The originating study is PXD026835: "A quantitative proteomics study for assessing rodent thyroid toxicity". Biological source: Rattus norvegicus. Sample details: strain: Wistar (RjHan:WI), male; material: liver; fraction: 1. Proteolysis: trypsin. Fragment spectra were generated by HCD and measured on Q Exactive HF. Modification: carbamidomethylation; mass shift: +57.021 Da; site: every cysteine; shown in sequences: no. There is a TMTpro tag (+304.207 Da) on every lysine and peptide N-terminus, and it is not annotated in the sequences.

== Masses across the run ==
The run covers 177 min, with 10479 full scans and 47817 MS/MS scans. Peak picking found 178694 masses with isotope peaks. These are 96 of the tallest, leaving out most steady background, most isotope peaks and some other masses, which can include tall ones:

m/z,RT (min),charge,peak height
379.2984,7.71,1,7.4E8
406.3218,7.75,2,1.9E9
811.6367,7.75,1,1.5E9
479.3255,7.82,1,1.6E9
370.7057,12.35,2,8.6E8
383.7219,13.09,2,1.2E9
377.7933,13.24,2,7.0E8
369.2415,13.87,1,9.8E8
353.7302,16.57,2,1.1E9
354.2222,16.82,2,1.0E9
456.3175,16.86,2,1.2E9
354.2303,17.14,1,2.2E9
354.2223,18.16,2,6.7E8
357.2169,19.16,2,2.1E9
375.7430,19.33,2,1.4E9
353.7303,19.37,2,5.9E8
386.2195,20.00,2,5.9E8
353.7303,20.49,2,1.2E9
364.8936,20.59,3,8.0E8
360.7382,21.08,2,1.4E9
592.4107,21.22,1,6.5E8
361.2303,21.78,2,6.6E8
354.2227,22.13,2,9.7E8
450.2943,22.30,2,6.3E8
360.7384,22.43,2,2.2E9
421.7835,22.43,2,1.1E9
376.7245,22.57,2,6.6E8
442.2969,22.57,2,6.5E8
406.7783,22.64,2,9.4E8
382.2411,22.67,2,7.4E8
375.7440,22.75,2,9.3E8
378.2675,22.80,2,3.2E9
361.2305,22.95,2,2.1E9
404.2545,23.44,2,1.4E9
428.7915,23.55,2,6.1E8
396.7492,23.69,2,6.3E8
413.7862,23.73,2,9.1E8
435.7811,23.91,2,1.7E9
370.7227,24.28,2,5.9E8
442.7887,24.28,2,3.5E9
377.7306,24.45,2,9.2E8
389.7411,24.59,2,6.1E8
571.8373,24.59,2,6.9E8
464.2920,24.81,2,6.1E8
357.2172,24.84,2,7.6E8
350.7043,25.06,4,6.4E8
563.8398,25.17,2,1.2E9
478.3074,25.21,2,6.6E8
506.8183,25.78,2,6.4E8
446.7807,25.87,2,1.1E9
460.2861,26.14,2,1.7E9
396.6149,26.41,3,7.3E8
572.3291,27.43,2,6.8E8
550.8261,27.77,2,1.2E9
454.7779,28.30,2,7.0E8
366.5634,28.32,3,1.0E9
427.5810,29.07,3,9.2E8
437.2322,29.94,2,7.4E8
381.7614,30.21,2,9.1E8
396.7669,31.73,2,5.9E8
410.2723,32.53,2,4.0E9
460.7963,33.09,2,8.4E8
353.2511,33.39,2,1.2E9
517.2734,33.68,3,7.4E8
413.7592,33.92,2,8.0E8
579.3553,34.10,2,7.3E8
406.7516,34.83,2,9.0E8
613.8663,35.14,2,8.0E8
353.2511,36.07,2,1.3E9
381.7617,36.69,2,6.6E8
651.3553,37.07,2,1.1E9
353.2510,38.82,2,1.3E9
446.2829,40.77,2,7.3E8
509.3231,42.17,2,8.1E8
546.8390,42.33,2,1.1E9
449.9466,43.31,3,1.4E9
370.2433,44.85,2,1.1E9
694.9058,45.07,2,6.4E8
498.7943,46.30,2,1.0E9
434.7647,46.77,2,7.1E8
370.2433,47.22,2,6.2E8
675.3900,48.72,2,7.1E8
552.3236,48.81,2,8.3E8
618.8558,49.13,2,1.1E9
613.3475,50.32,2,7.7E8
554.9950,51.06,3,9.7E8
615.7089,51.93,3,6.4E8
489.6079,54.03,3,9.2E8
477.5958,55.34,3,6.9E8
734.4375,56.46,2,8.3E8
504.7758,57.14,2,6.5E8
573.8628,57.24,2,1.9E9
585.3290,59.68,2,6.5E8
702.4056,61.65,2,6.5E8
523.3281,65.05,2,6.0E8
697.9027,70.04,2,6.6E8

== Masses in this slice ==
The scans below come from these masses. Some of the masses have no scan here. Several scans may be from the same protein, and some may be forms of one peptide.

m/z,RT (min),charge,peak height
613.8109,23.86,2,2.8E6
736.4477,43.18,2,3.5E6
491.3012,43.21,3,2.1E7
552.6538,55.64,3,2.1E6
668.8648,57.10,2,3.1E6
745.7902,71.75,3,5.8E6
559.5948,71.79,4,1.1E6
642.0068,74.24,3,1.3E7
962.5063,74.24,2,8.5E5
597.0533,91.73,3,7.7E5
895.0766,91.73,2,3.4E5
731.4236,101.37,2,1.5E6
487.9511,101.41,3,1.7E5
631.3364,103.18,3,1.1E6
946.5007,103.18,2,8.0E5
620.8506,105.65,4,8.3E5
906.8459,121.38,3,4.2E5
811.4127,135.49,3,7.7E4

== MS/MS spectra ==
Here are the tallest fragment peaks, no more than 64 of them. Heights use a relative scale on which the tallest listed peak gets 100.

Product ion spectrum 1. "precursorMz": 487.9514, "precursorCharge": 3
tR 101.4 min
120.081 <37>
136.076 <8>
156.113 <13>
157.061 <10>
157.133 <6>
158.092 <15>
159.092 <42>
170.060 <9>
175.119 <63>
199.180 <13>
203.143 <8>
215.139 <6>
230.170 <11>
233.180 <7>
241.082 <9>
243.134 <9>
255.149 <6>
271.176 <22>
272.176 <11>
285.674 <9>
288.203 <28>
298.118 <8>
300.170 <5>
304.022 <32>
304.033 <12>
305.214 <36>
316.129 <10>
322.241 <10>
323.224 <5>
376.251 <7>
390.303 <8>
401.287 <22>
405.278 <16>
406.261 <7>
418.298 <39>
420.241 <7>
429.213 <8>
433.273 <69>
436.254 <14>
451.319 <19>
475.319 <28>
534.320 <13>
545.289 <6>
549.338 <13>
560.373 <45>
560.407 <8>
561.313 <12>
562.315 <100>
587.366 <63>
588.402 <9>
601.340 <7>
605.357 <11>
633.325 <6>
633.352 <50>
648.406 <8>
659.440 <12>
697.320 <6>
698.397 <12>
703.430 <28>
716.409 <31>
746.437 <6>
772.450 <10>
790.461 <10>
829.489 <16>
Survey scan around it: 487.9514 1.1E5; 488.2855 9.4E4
Call: QEALEWLLR (almost certain)
Source protein: Xaa-Pro aminopeptidase 1 (Xpnpep1, O54975)
Fragment annotation: b2 = 562.315 | b1 = 433.273 | y4 = 587.366 | y1 = 175.119 | b3 = 633.352 | W immonium = 159.092 | intact tag = 305.214 | y5 = 716.409 | y2 = 288.203 | y2-NH3 = 271.176 | y3 = 401.287 | y6 = 829.489 | a1 = 405.278 | y1-NH3 = 158.092 | a2 = 534.320 | y5-H2O = 698.397 | WL-CO internal = 272.176 | a3 = 605.357 | EW internal = 316.129 | LE internal = 243.134 | y4-NH3^2 = 285.674 | EW-H2O internal = 298.118 | LEW internal = 429.213 | b4 = 746.437 | b2-NH3 = 545.289 | LE-CO internal = 215.139 | WL internal = 300.170

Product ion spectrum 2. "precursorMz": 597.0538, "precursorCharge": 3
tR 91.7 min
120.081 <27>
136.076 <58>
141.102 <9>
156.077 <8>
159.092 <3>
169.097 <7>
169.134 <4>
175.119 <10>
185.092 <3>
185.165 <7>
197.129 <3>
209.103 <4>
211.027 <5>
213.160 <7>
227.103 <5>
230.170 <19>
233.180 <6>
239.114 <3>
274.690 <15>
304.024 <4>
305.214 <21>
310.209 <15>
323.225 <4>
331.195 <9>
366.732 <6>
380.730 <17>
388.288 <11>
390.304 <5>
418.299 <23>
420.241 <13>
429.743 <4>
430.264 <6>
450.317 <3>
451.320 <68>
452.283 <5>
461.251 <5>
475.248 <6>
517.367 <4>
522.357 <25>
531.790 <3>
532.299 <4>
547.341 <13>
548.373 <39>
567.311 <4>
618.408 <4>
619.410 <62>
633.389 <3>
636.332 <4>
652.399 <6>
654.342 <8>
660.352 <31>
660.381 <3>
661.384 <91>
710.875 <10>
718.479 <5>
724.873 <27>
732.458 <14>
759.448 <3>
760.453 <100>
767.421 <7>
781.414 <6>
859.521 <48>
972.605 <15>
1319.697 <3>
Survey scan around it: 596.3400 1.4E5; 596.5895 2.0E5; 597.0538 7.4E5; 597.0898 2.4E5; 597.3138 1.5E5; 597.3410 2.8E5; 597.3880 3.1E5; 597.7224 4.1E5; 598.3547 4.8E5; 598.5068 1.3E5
Call: IENVVLVVPAK (almost certain)
Source protein: Xaa-Pro aminopeptidase 1 (Xpnpep1, O54975)
Fragment annotation: b4 = 760.453 | b3 = 661.384 | y1 = 451.320 | y3 = 619.410 | b5 = 859.521 | y2 = 522.357 | b1 = 418.299 | intact tag = 305.214 | y3^2 = 310.209 | b6 = 972.605 | a4 = 732.458 | b2 = 547.341 | PA-CO internal = 141.102 | VL internal = 213.160 | VL-CO internal = 185.165 | PA internal = 169.097 | a1 = 390.304 | y4 = 718.479 | VP-CO internal = 169.134 | a3 = 633.389 | VP internal = 197.129

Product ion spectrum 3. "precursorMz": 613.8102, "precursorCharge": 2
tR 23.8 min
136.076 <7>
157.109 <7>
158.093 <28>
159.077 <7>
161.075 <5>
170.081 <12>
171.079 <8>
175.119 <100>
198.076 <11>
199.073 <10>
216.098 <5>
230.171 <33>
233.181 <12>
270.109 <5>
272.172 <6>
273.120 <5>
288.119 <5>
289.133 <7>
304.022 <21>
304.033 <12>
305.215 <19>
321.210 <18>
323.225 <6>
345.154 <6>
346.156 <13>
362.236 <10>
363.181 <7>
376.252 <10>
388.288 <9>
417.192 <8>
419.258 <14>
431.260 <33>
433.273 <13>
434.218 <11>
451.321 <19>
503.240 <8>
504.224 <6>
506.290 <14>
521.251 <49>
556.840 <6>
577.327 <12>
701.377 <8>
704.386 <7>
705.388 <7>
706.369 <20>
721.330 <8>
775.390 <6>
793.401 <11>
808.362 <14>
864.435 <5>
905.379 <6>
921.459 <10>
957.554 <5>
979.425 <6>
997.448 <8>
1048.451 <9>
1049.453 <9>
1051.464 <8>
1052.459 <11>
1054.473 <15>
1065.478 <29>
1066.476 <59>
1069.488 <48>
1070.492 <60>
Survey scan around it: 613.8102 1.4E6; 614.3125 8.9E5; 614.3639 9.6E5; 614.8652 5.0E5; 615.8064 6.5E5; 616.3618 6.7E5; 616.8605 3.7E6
Call: NSAESAGMR (almost certain)
Source protein: Xaa-Pro aminopeptidase 1 (Xpnpep1, O54975)
Fragment annotation: y1 = 175.119 | y5 = 521.251 | y1-NH3 = 158.093 | b4 = 706.369 | intact tag = 305.215 | y8 = 808.362 | b2 = 506.290 | b1 = 419.258 | y3-NH3 = 346.156 | b3 = 577.327 | b5 = 793.401 | y4 = 434.218 | b7 = 921.459 | y5-H2O = 503.240 | y7 = 721.330 | y4-NH3 = 417.192 | y3 = 363.181 | y1-H2O = 157.109 | y2-NH3 = 289.133 | y5-NH3 = 504.224 | b5-H2O = 775.390 | b6 = 864.435 | SAE-H2O internal = 270.109 | SAG internal = 216.098 | SAE internal = 288.119

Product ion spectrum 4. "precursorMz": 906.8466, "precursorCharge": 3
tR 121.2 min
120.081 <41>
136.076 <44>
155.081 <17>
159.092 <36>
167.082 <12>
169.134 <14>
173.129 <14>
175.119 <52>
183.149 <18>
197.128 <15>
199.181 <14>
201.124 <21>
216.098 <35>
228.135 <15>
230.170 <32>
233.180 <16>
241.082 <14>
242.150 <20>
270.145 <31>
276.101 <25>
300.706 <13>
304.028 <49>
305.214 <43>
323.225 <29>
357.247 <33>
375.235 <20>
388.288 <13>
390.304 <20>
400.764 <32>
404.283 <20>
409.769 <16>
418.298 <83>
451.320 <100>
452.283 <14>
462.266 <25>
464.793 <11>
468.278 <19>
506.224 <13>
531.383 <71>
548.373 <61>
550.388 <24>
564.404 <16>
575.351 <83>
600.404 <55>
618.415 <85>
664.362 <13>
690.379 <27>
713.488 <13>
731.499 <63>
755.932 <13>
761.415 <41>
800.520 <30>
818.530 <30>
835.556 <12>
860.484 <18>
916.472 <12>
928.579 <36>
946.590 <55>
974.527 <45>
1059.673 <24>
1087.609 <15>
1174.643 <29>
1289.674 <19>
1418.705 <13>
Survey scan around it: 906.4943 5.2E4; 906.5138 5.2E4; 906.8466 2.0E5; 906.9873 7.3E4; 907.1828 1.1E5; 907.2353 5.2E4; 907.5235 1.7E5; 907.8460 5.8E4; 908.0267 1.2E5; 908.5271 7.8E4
Call: IISLSQLLQEDSLNVADLSSLR (almost certain)
Source protein: Proteasome activator complex subunit 2 (Psme2, Q63798)
Fragment annotation: b3 = 618.415 | b1 = 418.298 | y5 = 575.351 | b2 = 531.383 | b4 = 731.499 | b6 = 946.590 | b3-H2O = 600.404 | y1 = 175.119 | y9 = 974.527 | intact tag = 305.214 | y7 = 761.415 | b6-H2O = 928.579 | SQ internal = 216.098 | b5 = 818.530 | b5-H2O = 800.520 | y11 = 1174.643 | y6 = 690.379 | y4 = 462.266 | b7 = 1059.673 | IS internal = 201.124 | QL internal = 242.150 | y3 = 375.235 | a1 = 390.304 | y12 = 1289.674 | y8 = 860.484 | y10 = 1087.609 | LN internal = 228.135 | IS-CO internal = 173.129 | b4-H2O = 713.488 | y13 = 1418.705

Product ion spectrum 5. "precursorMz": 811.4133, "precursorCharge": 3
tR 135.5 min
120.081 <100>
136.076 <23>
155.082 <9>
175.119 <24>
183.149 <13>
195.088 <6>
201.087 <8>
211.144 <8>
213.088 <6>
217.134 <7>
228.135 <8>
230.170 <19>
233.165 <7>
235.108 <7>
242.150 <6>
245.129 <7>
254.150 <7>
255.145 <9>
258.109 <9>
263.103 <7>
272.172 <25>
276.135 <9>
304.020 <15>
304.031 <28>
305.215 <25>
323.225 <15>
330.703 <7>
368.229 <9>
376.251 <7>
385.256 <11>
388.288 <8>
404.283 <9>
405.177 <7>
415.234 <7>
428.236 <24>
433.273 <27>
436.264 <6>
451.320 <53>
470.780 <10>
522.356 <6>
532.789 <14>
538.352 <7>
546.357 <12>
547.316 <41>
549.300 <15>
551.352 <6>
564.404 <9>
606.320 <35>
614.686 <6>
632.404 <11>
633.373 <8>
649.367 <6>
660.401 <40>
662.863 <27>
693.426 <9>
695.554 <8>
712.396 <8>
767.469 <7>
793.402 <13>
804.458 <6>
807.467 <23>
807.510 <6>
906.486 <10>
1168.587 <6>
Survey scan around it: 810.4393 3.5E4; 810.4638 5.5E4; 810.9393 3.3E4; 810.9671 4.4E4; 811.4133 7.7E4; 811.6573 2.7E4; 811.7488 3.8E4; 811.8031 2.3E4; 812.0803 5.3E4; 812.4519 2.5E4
Call: QNLFQEAEDFLCTFLPR (almost certain)
Source protein: Proteasome activator complex subunit 2 (Psme2, Q63798)
Fragment annotation: F immonium = 120.081 | b2 = 547.316 | b3 = 660.401 | b1 = 433.273 | intact tag = 305.215 | y2 = 272.172 | y1 = 175.119 | b4 = 807.467 | y6 = 793.402 | y3 = 385.256 | a3 = 632.404 | y7 = 906.486 | y3-NH3 = 368.229 | y2-NH3 = 255.145 | y5 = 633.373 | FQE internal = 405.177 | y9 = 1168.587

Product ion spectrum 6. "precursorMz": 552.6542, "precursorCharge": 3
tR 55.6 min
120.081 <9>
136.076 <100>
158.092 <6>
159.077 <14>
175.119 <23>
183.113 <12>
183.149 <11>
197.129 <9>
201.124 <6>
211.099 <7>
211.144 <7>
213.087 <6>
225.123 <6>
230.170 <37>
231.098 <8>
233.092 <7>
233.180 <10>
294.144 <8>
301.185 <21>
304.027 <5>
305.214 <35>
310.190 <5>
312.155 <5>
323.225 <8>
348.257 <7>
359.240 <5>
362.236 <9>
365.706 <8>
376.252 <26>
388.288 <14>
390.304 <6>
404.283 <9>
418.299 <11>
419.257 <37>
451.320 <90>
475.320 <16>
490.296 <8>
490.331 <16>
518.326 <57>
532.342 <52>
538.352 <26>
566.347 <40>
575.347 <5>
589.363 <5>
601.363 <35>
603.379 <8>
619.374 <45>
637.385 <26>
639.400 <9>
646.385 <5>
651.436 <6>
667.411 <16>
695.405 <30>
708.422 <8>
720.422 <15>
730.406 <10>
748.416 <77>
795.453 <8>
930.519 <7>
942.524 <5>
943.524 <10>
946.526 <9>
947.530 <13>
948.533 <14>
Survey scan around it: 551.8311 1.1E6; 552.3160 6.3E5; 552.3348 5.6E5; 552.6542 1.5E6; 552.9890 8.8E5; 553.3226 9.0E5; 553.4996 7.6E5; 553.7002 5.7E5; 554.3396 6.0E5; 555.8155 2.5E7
Call: GGVTEISAADK (almost certain)
Source protein: Xaa-Pro aminopeptidase 1 (Xpnpep1, O54975)
Fragment annotation: y1 = 451.320 | b5 = 748.416 | b3 = 518.326 | b4 = 619.374 | y2 = 566.347 | b2 = 419.257 | intact tag = 305.214 | b4-H2O = 601.363 | y3 = 637.385 | a3 = 490.331 | a5 = 720.422 | SA internal = 159.077 | b7 = 948.533 | VT-H2O internal = 183.113 | b5-H2O = 730.406 | b1 = 362.236 | y5 = 795.453 | TE internal = 231.098 | y4 = 708.422 | b7-H2O = 930.519 | TE-H2O internal = 213.087 | VT internal = 201.124 | y3-H2O^2 = 310.190

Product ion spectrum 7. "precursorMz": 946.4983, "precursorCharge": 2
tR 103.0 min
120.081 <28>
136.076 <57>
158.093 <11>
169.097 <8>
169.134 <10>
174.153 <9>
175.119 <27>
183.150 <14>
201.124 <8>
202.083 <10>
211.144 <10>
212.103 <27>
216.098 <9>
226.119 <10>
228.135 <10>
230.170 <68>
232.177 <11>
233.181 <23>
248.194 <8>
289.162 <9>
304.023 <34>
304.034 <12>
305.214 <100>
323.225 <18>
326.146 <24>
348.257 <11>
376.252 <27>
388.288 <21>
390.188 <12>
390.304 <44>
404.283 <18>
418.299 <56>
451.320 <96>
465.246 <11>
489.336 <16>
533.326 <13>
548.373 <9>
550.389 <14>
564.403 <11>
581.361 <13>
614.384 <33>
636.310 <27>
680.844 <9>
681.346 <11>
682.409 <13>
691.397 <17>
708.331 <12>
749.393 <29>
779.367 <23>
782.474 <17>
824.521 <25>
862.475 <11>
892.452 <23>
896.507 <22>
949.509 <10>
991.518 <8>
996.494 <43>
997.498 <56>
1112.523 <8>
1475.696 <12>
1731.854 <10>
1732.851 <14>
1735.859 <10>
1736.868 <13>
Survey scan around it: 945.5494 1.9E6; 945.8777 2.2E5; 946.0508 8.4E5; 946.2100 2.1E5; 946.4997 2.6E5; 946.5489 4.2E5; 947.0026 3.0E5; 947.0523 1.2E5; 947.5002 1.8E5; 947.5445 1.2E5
Call: LYTVDYLSNMVGGR (highly likely)
Source protein: Bleomycin hydrolase (Blmh, P70645)
Fragment annotation: intact tag = 305.214 | Y immonium = 136.076 | b1 = 418.299 | a1 = 390.304 | y9 = 996.494 | y1 = 175.119 | b5 = 896.507 | b2 = 581.361 | b3 = 682.409 | y1-NH3 = 158.093 | y3 = 289.162

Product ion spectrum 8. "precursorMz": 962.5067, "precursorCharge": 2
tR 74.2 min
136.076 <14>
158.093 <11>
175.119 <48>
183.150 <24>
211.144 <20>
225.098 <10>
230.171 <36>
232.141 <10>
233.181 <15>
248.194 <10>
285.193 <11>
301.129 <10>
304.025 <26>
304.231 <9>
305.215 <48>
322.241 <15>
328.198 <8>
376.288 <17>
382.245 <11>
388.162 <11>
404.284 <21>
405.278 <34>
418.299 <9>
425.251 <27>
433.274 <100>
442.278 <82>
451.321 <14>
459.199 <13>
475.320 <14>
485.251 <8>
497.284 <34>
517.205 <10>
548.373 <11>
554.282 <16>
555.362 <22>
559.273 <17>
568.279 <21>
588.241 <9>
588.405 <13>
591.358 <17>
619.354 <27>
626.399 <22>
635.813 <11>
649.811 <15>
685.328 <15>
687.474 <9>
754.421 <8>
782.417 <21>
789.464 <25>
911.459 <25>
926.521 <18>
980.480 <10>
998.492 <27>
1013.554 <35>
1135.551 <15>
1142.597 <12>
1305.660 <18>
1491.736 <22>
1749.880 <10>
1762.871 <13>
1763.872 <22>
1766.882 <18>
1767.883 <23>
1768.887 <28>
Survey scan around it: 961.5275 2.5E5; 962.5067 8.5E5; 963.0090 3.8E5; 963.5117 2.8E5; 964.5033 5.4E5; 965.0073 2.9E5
Call: QWYESHYALPLGR (almost certain)
Source protein: Small ribosomal subunit protein eS8 (Rps8, P62243)
Fragment annotation: b1 = 433.274 | y4 = 442.278 | intact tag = 305.215 | y1 = 175.119 | y9 = 1013.554 | a1 = 405.278 | y4-NH3 = 425.251 | b5 = 998.492 | b2 = 619.354 | y7 = 789.464 | b4 = 911.459 | LP-CO internal = 183.150 | y5 = 555.362 | y6 = 626.399 | y12 = 1491.736 | b3 = 782.417 | b6^2 = 568.279 | LP internal = 211.144 | y11 = 1305.660 | y8 = 926.521 | a2 = 591.358 | b6-H2O^2 = 559.273 | b8^2 = 685.328 | b6 = 1135.551 | b7^2 = 649.811 | Y immonium = 136.076 | SHYA internal = 459.199 | y10 = 1142.597 | y1-NH3 = 158.093 | SHY internal = 388.162 | HY internal = 301.129 | y2 = 232.141 | SH internal = 225.098 | YESH internal = 517.205 | b12 = 1749.880 | b5-H2O = 980.480 | a3 = 754.421 | y3-NH3 = 328.198 | HYAL internal = 485.251

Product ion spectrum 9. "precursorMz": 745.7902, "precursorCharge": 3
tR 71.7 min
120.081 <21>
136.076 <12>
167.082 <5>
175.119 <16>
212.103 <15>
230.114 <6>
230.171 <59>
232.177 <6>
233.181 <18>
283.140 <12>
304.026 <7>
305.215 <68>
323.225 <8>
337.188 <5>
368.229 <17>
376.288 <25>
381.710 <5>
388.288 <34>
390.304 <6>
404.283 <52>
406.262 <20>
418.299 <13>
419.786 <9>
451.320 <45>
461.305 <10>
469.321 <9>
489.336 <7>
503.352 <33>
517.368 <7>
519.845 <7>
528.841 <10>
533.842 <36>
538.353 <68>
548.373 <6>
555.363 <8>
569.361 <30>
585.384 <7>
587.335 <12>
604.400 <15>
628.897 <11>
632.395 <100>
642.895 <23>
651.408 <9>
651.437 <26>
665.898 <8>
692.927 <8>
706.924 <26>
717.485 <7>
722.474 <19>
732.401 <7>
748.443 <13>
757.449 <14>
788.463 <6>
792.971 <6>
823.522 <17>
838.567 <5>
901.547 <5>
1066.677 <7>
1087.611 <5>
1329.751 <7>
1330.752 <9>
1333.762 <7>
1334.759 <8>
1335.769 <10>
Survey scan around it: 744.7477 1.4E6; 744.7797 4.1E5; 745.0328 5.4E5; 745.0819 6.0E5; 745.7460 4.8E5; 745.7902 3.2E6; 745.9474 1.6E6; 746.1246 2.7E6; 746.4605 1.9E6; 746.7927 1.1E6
Call: TKVEAFQTAISK (almost certain)
Source protein: Proteasome activator complex subunit 2 (Psme2, Q63798)
Fragment annotation: intact tag = 305.215 | y2 = 538.353 | y1 = 451.320 | b4^2 = 533.842 | b5^2 = 569.361 | y3 = 651.437 | b7^2 = 706.924 | b6^2 = 642.895 | F immonium = 120.081 | b1 = 406.262 | y4 = 722.474 | y5 = 823.522 | b8^2 = 757.449 | b8-H2O^2 = 748.443 | b3^2 = 469.321 | b2^2 = 419.786 | b4 = 1066.677 | b9^2 = 792.971 | b2 = 838.567

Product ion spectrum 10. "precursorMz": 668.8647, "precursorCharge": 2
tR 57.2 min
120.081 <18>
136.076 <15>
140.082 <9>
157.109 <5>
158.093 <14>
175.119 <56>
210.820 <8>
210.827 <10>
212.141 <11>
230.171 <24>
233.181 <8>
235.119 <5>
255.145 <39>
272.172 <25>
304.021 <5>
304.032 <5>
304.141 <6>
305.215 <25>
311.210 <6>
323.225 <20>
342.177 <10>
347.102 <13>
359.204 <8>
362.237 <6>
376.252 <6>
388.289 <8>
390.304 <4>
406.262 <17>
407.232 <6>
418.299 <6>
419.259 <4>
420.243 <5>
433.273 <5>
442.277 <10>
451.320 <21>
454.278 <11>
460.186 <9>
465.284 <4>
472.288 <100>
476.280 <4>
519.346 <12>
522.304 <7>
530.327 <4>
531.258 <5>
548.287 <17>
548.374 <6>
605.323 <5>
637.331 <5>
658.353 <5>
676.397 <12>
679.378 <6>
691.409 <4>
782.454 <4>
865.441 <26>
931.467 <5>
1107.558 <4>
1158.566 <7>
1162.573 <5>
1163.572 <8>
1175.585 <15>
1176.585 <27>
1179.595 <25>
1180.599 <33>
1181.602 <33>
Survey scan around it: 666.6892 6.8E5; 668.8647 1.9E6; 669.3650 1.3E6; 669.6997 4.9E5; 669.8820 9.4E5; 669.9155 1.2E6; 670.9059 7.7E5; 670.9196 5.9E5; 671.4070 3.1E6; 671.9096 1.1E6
Call: TLCADLSPR (almost certain)
Source protein: Xaa-Pro aminopeptidase 1 (Xpnpep1, O54975)
Fragment annotation: y4 = 472.288 | y1 = 175.119 | y2-NH3 = 255.145 | b5 = 865.441 | intact tag = 305.215 | y2 = 272.172 | b1 = 406.262 | y1-NH3 = 158.093 | CAD internal = 347.102 | b2 = 519.346 | y4-H2O = 454.278 | y3-NH3 = 342.177 | LCAD internal = 460.186 | y3 = 359.204 | b3 = 679.378 | y1-H2O = 157.109 | y8 = 931.467 | y6 = 658.353

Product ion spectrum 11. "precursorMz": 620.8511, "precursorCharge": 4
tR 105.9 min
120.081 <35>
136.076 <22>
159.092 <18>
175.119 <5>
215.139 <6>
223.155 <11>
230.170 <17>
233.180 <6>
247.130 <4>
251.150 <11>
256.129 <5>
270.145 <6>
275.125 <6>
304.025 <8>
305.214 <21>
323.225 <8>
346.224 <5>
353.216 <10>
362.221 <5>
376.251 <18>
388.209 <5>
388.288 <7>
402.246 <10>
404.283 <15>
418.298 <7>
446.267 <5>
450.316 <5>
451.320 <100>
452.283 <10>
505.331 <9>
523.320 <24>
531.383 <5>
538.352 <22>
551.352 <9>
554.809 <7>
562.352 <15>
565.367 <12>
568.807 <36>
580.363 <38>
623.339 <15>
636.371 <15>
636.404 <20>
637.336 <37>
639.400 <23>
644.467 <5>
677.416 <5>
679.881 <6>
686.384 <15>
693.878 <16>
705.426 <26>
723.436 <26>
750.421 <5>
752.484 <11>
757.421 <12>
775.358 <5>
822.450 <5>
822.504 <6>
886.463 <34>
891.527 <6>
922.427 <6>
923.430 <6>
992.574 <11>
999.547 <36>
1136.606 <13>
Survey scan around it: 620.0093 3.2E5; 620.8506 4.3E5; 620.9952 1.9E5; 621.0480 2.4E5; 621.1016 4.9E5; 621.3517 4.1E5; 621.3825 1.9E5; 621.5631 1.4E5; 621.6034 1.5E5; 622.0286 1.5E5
Call: AFYAELHHIISSNLEK (almost certain)
Source protein: Proteasome activator complex subunit 2 (Psme2, Q63798)
Fragment annotation: y1 = 451.320 | y2 = 580.363 | b8^2 = 637.336 | b7^2 = 568.807 | b6 = 999.547 | F immonium = 120.081 | b5 = 886.463 | b2 = 523.320 | Y immonium = 136.076 | intact tag = 305.214 | b1 = 376.251 | b9^2 = 693.878 | y2-H2O = 562.352 | b3 = 686.384 | b7 = 1136.606 | b4 = 757.421 | LH-CO internal = 223.155 | LH internal = 251.150 | HH internal = 275.125 | LHH internal = 388.209 | b10^2 = 750.421 | HH-CO internal = 247.130
Likely also present: FLASVSTVLTSK (3+, m/z 621.05): y2 = 538.352 | b2 = 565.367 | b3 = 636.404 | y3 = 639.400 | b4 = 723.436 | y4 = 752.484 | b5 = 822.504

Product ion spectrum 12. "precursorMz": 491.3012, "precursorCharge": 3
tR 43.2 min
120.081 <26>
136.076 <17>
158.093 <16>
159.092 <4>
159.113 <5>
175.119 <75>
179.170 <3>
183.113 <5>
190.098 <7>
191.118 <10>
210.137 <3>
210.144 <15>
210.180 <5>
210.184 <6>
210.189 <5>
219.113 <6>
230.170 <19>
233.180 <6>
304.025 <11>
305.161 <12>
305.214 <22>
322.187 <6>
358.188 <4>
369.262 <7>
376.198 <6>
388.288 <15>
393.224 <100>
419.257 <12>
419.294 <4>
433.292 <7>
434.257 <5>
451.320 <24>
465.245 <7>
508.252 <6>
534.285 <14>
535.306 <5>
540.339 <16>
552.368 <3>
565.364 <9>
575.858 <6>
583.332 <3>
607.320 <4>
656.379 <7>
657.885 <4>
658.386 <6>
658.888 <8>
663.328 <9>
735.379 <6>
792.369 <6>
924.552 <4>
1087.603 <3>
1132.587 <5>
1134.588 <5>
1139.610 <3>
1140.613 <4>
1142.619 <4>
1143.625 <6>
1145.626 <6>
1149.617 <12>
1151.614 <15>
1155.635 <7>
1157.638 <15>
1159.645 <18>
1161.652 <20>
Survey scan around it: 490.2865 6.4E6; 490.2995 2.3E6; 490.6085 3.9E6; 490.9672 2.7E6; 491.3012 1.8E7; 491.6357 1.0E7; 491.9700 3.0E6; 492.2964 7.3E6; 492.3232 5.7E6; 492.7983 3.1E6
Call: KQVDAFR (almost certain)
Source protein: Proteasome activator complex subunit 2 (Psme2, Q63798)
Fragment annotation: y3 = 393.224 | y1 = 175.119 | F immonium = 120.081 | intact tag = 305.214 | b4^2 = 540.339 | y1-NH3 = 158.093 | y2-NH3 = 305.161 | AF-CO internal = 191.118 | b2^2 = 433.292 | b1^2 = 369.262 | y2 = 322.187 | AF internal = 219.113 | y3-NH3 = 376.198 | b5^2 = 575.858 | y4 = 508.252 | y6 = 735.379 | y5 = 607.320

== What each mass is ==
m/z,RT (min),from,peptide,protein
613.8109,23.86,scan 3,NSAESAGMR,Xpnpep1
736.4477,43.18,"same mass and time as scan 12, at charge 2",KQVDAFR,Psme2
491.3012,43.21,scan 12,KQVDAFR,Psme2
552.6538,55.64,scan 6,GGVTEISAADK,Xpnpep1
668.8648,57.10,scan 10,TLCADLSPR,Xpnpep1
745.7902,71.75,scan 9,TKVEAFQTAISK,Psme2
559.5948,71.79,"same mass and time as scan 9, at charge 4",TKVEAFQTAISK,Psme2
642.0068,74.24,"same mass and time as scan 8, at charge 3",QWYESHYALPLGR,Rps8
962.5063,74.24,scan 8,QWYESHYALPLGR,Rps8
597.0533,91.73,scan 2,IENVVLVVPAK,Xpnpep1
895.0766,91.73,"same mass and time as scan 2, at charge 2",IENVVLVVPAK,Xpnpep1
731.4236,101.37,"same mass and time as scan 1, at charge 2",QEALEWLLR,Xpnpep1
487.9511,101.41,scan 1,QEALEWLLR,Xpnpep1
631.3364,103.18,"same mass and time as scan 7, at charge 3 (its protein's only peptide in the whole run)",LYTVDYLSNMVGGR,Blmh (rests on one peptide)
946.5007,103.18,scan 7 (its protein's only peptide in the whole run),LYTVDYLSNMVGGR,Blmh (rests on one peptide)
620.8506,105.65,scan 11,AFYAELHHIISSNLEK,Psme2
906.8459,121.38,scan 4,IISLSQLLQEDSLNVADLSSLR,Psme2
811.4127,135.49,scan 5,QNLFQEAEDFLCTFLPR,Psme2

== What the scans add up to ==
- Scans 1, 2, 3, 6 and 10: 5 peptides of Xaa-Pro aminopeptidase 1 (Xpnpep1, O54975). These scans cover residues 277-285, 323-331, 355-365, 536-546 and 606-614 of its 623 residues.
- Scans 4, 5, 9, 11 and 12: 5 peptides of Proteasome activator complex subunit 2 (Psme2, Q63798). These scans cover residues 15-38, 40-61, 154-165 and 210-225 of its 238 residues.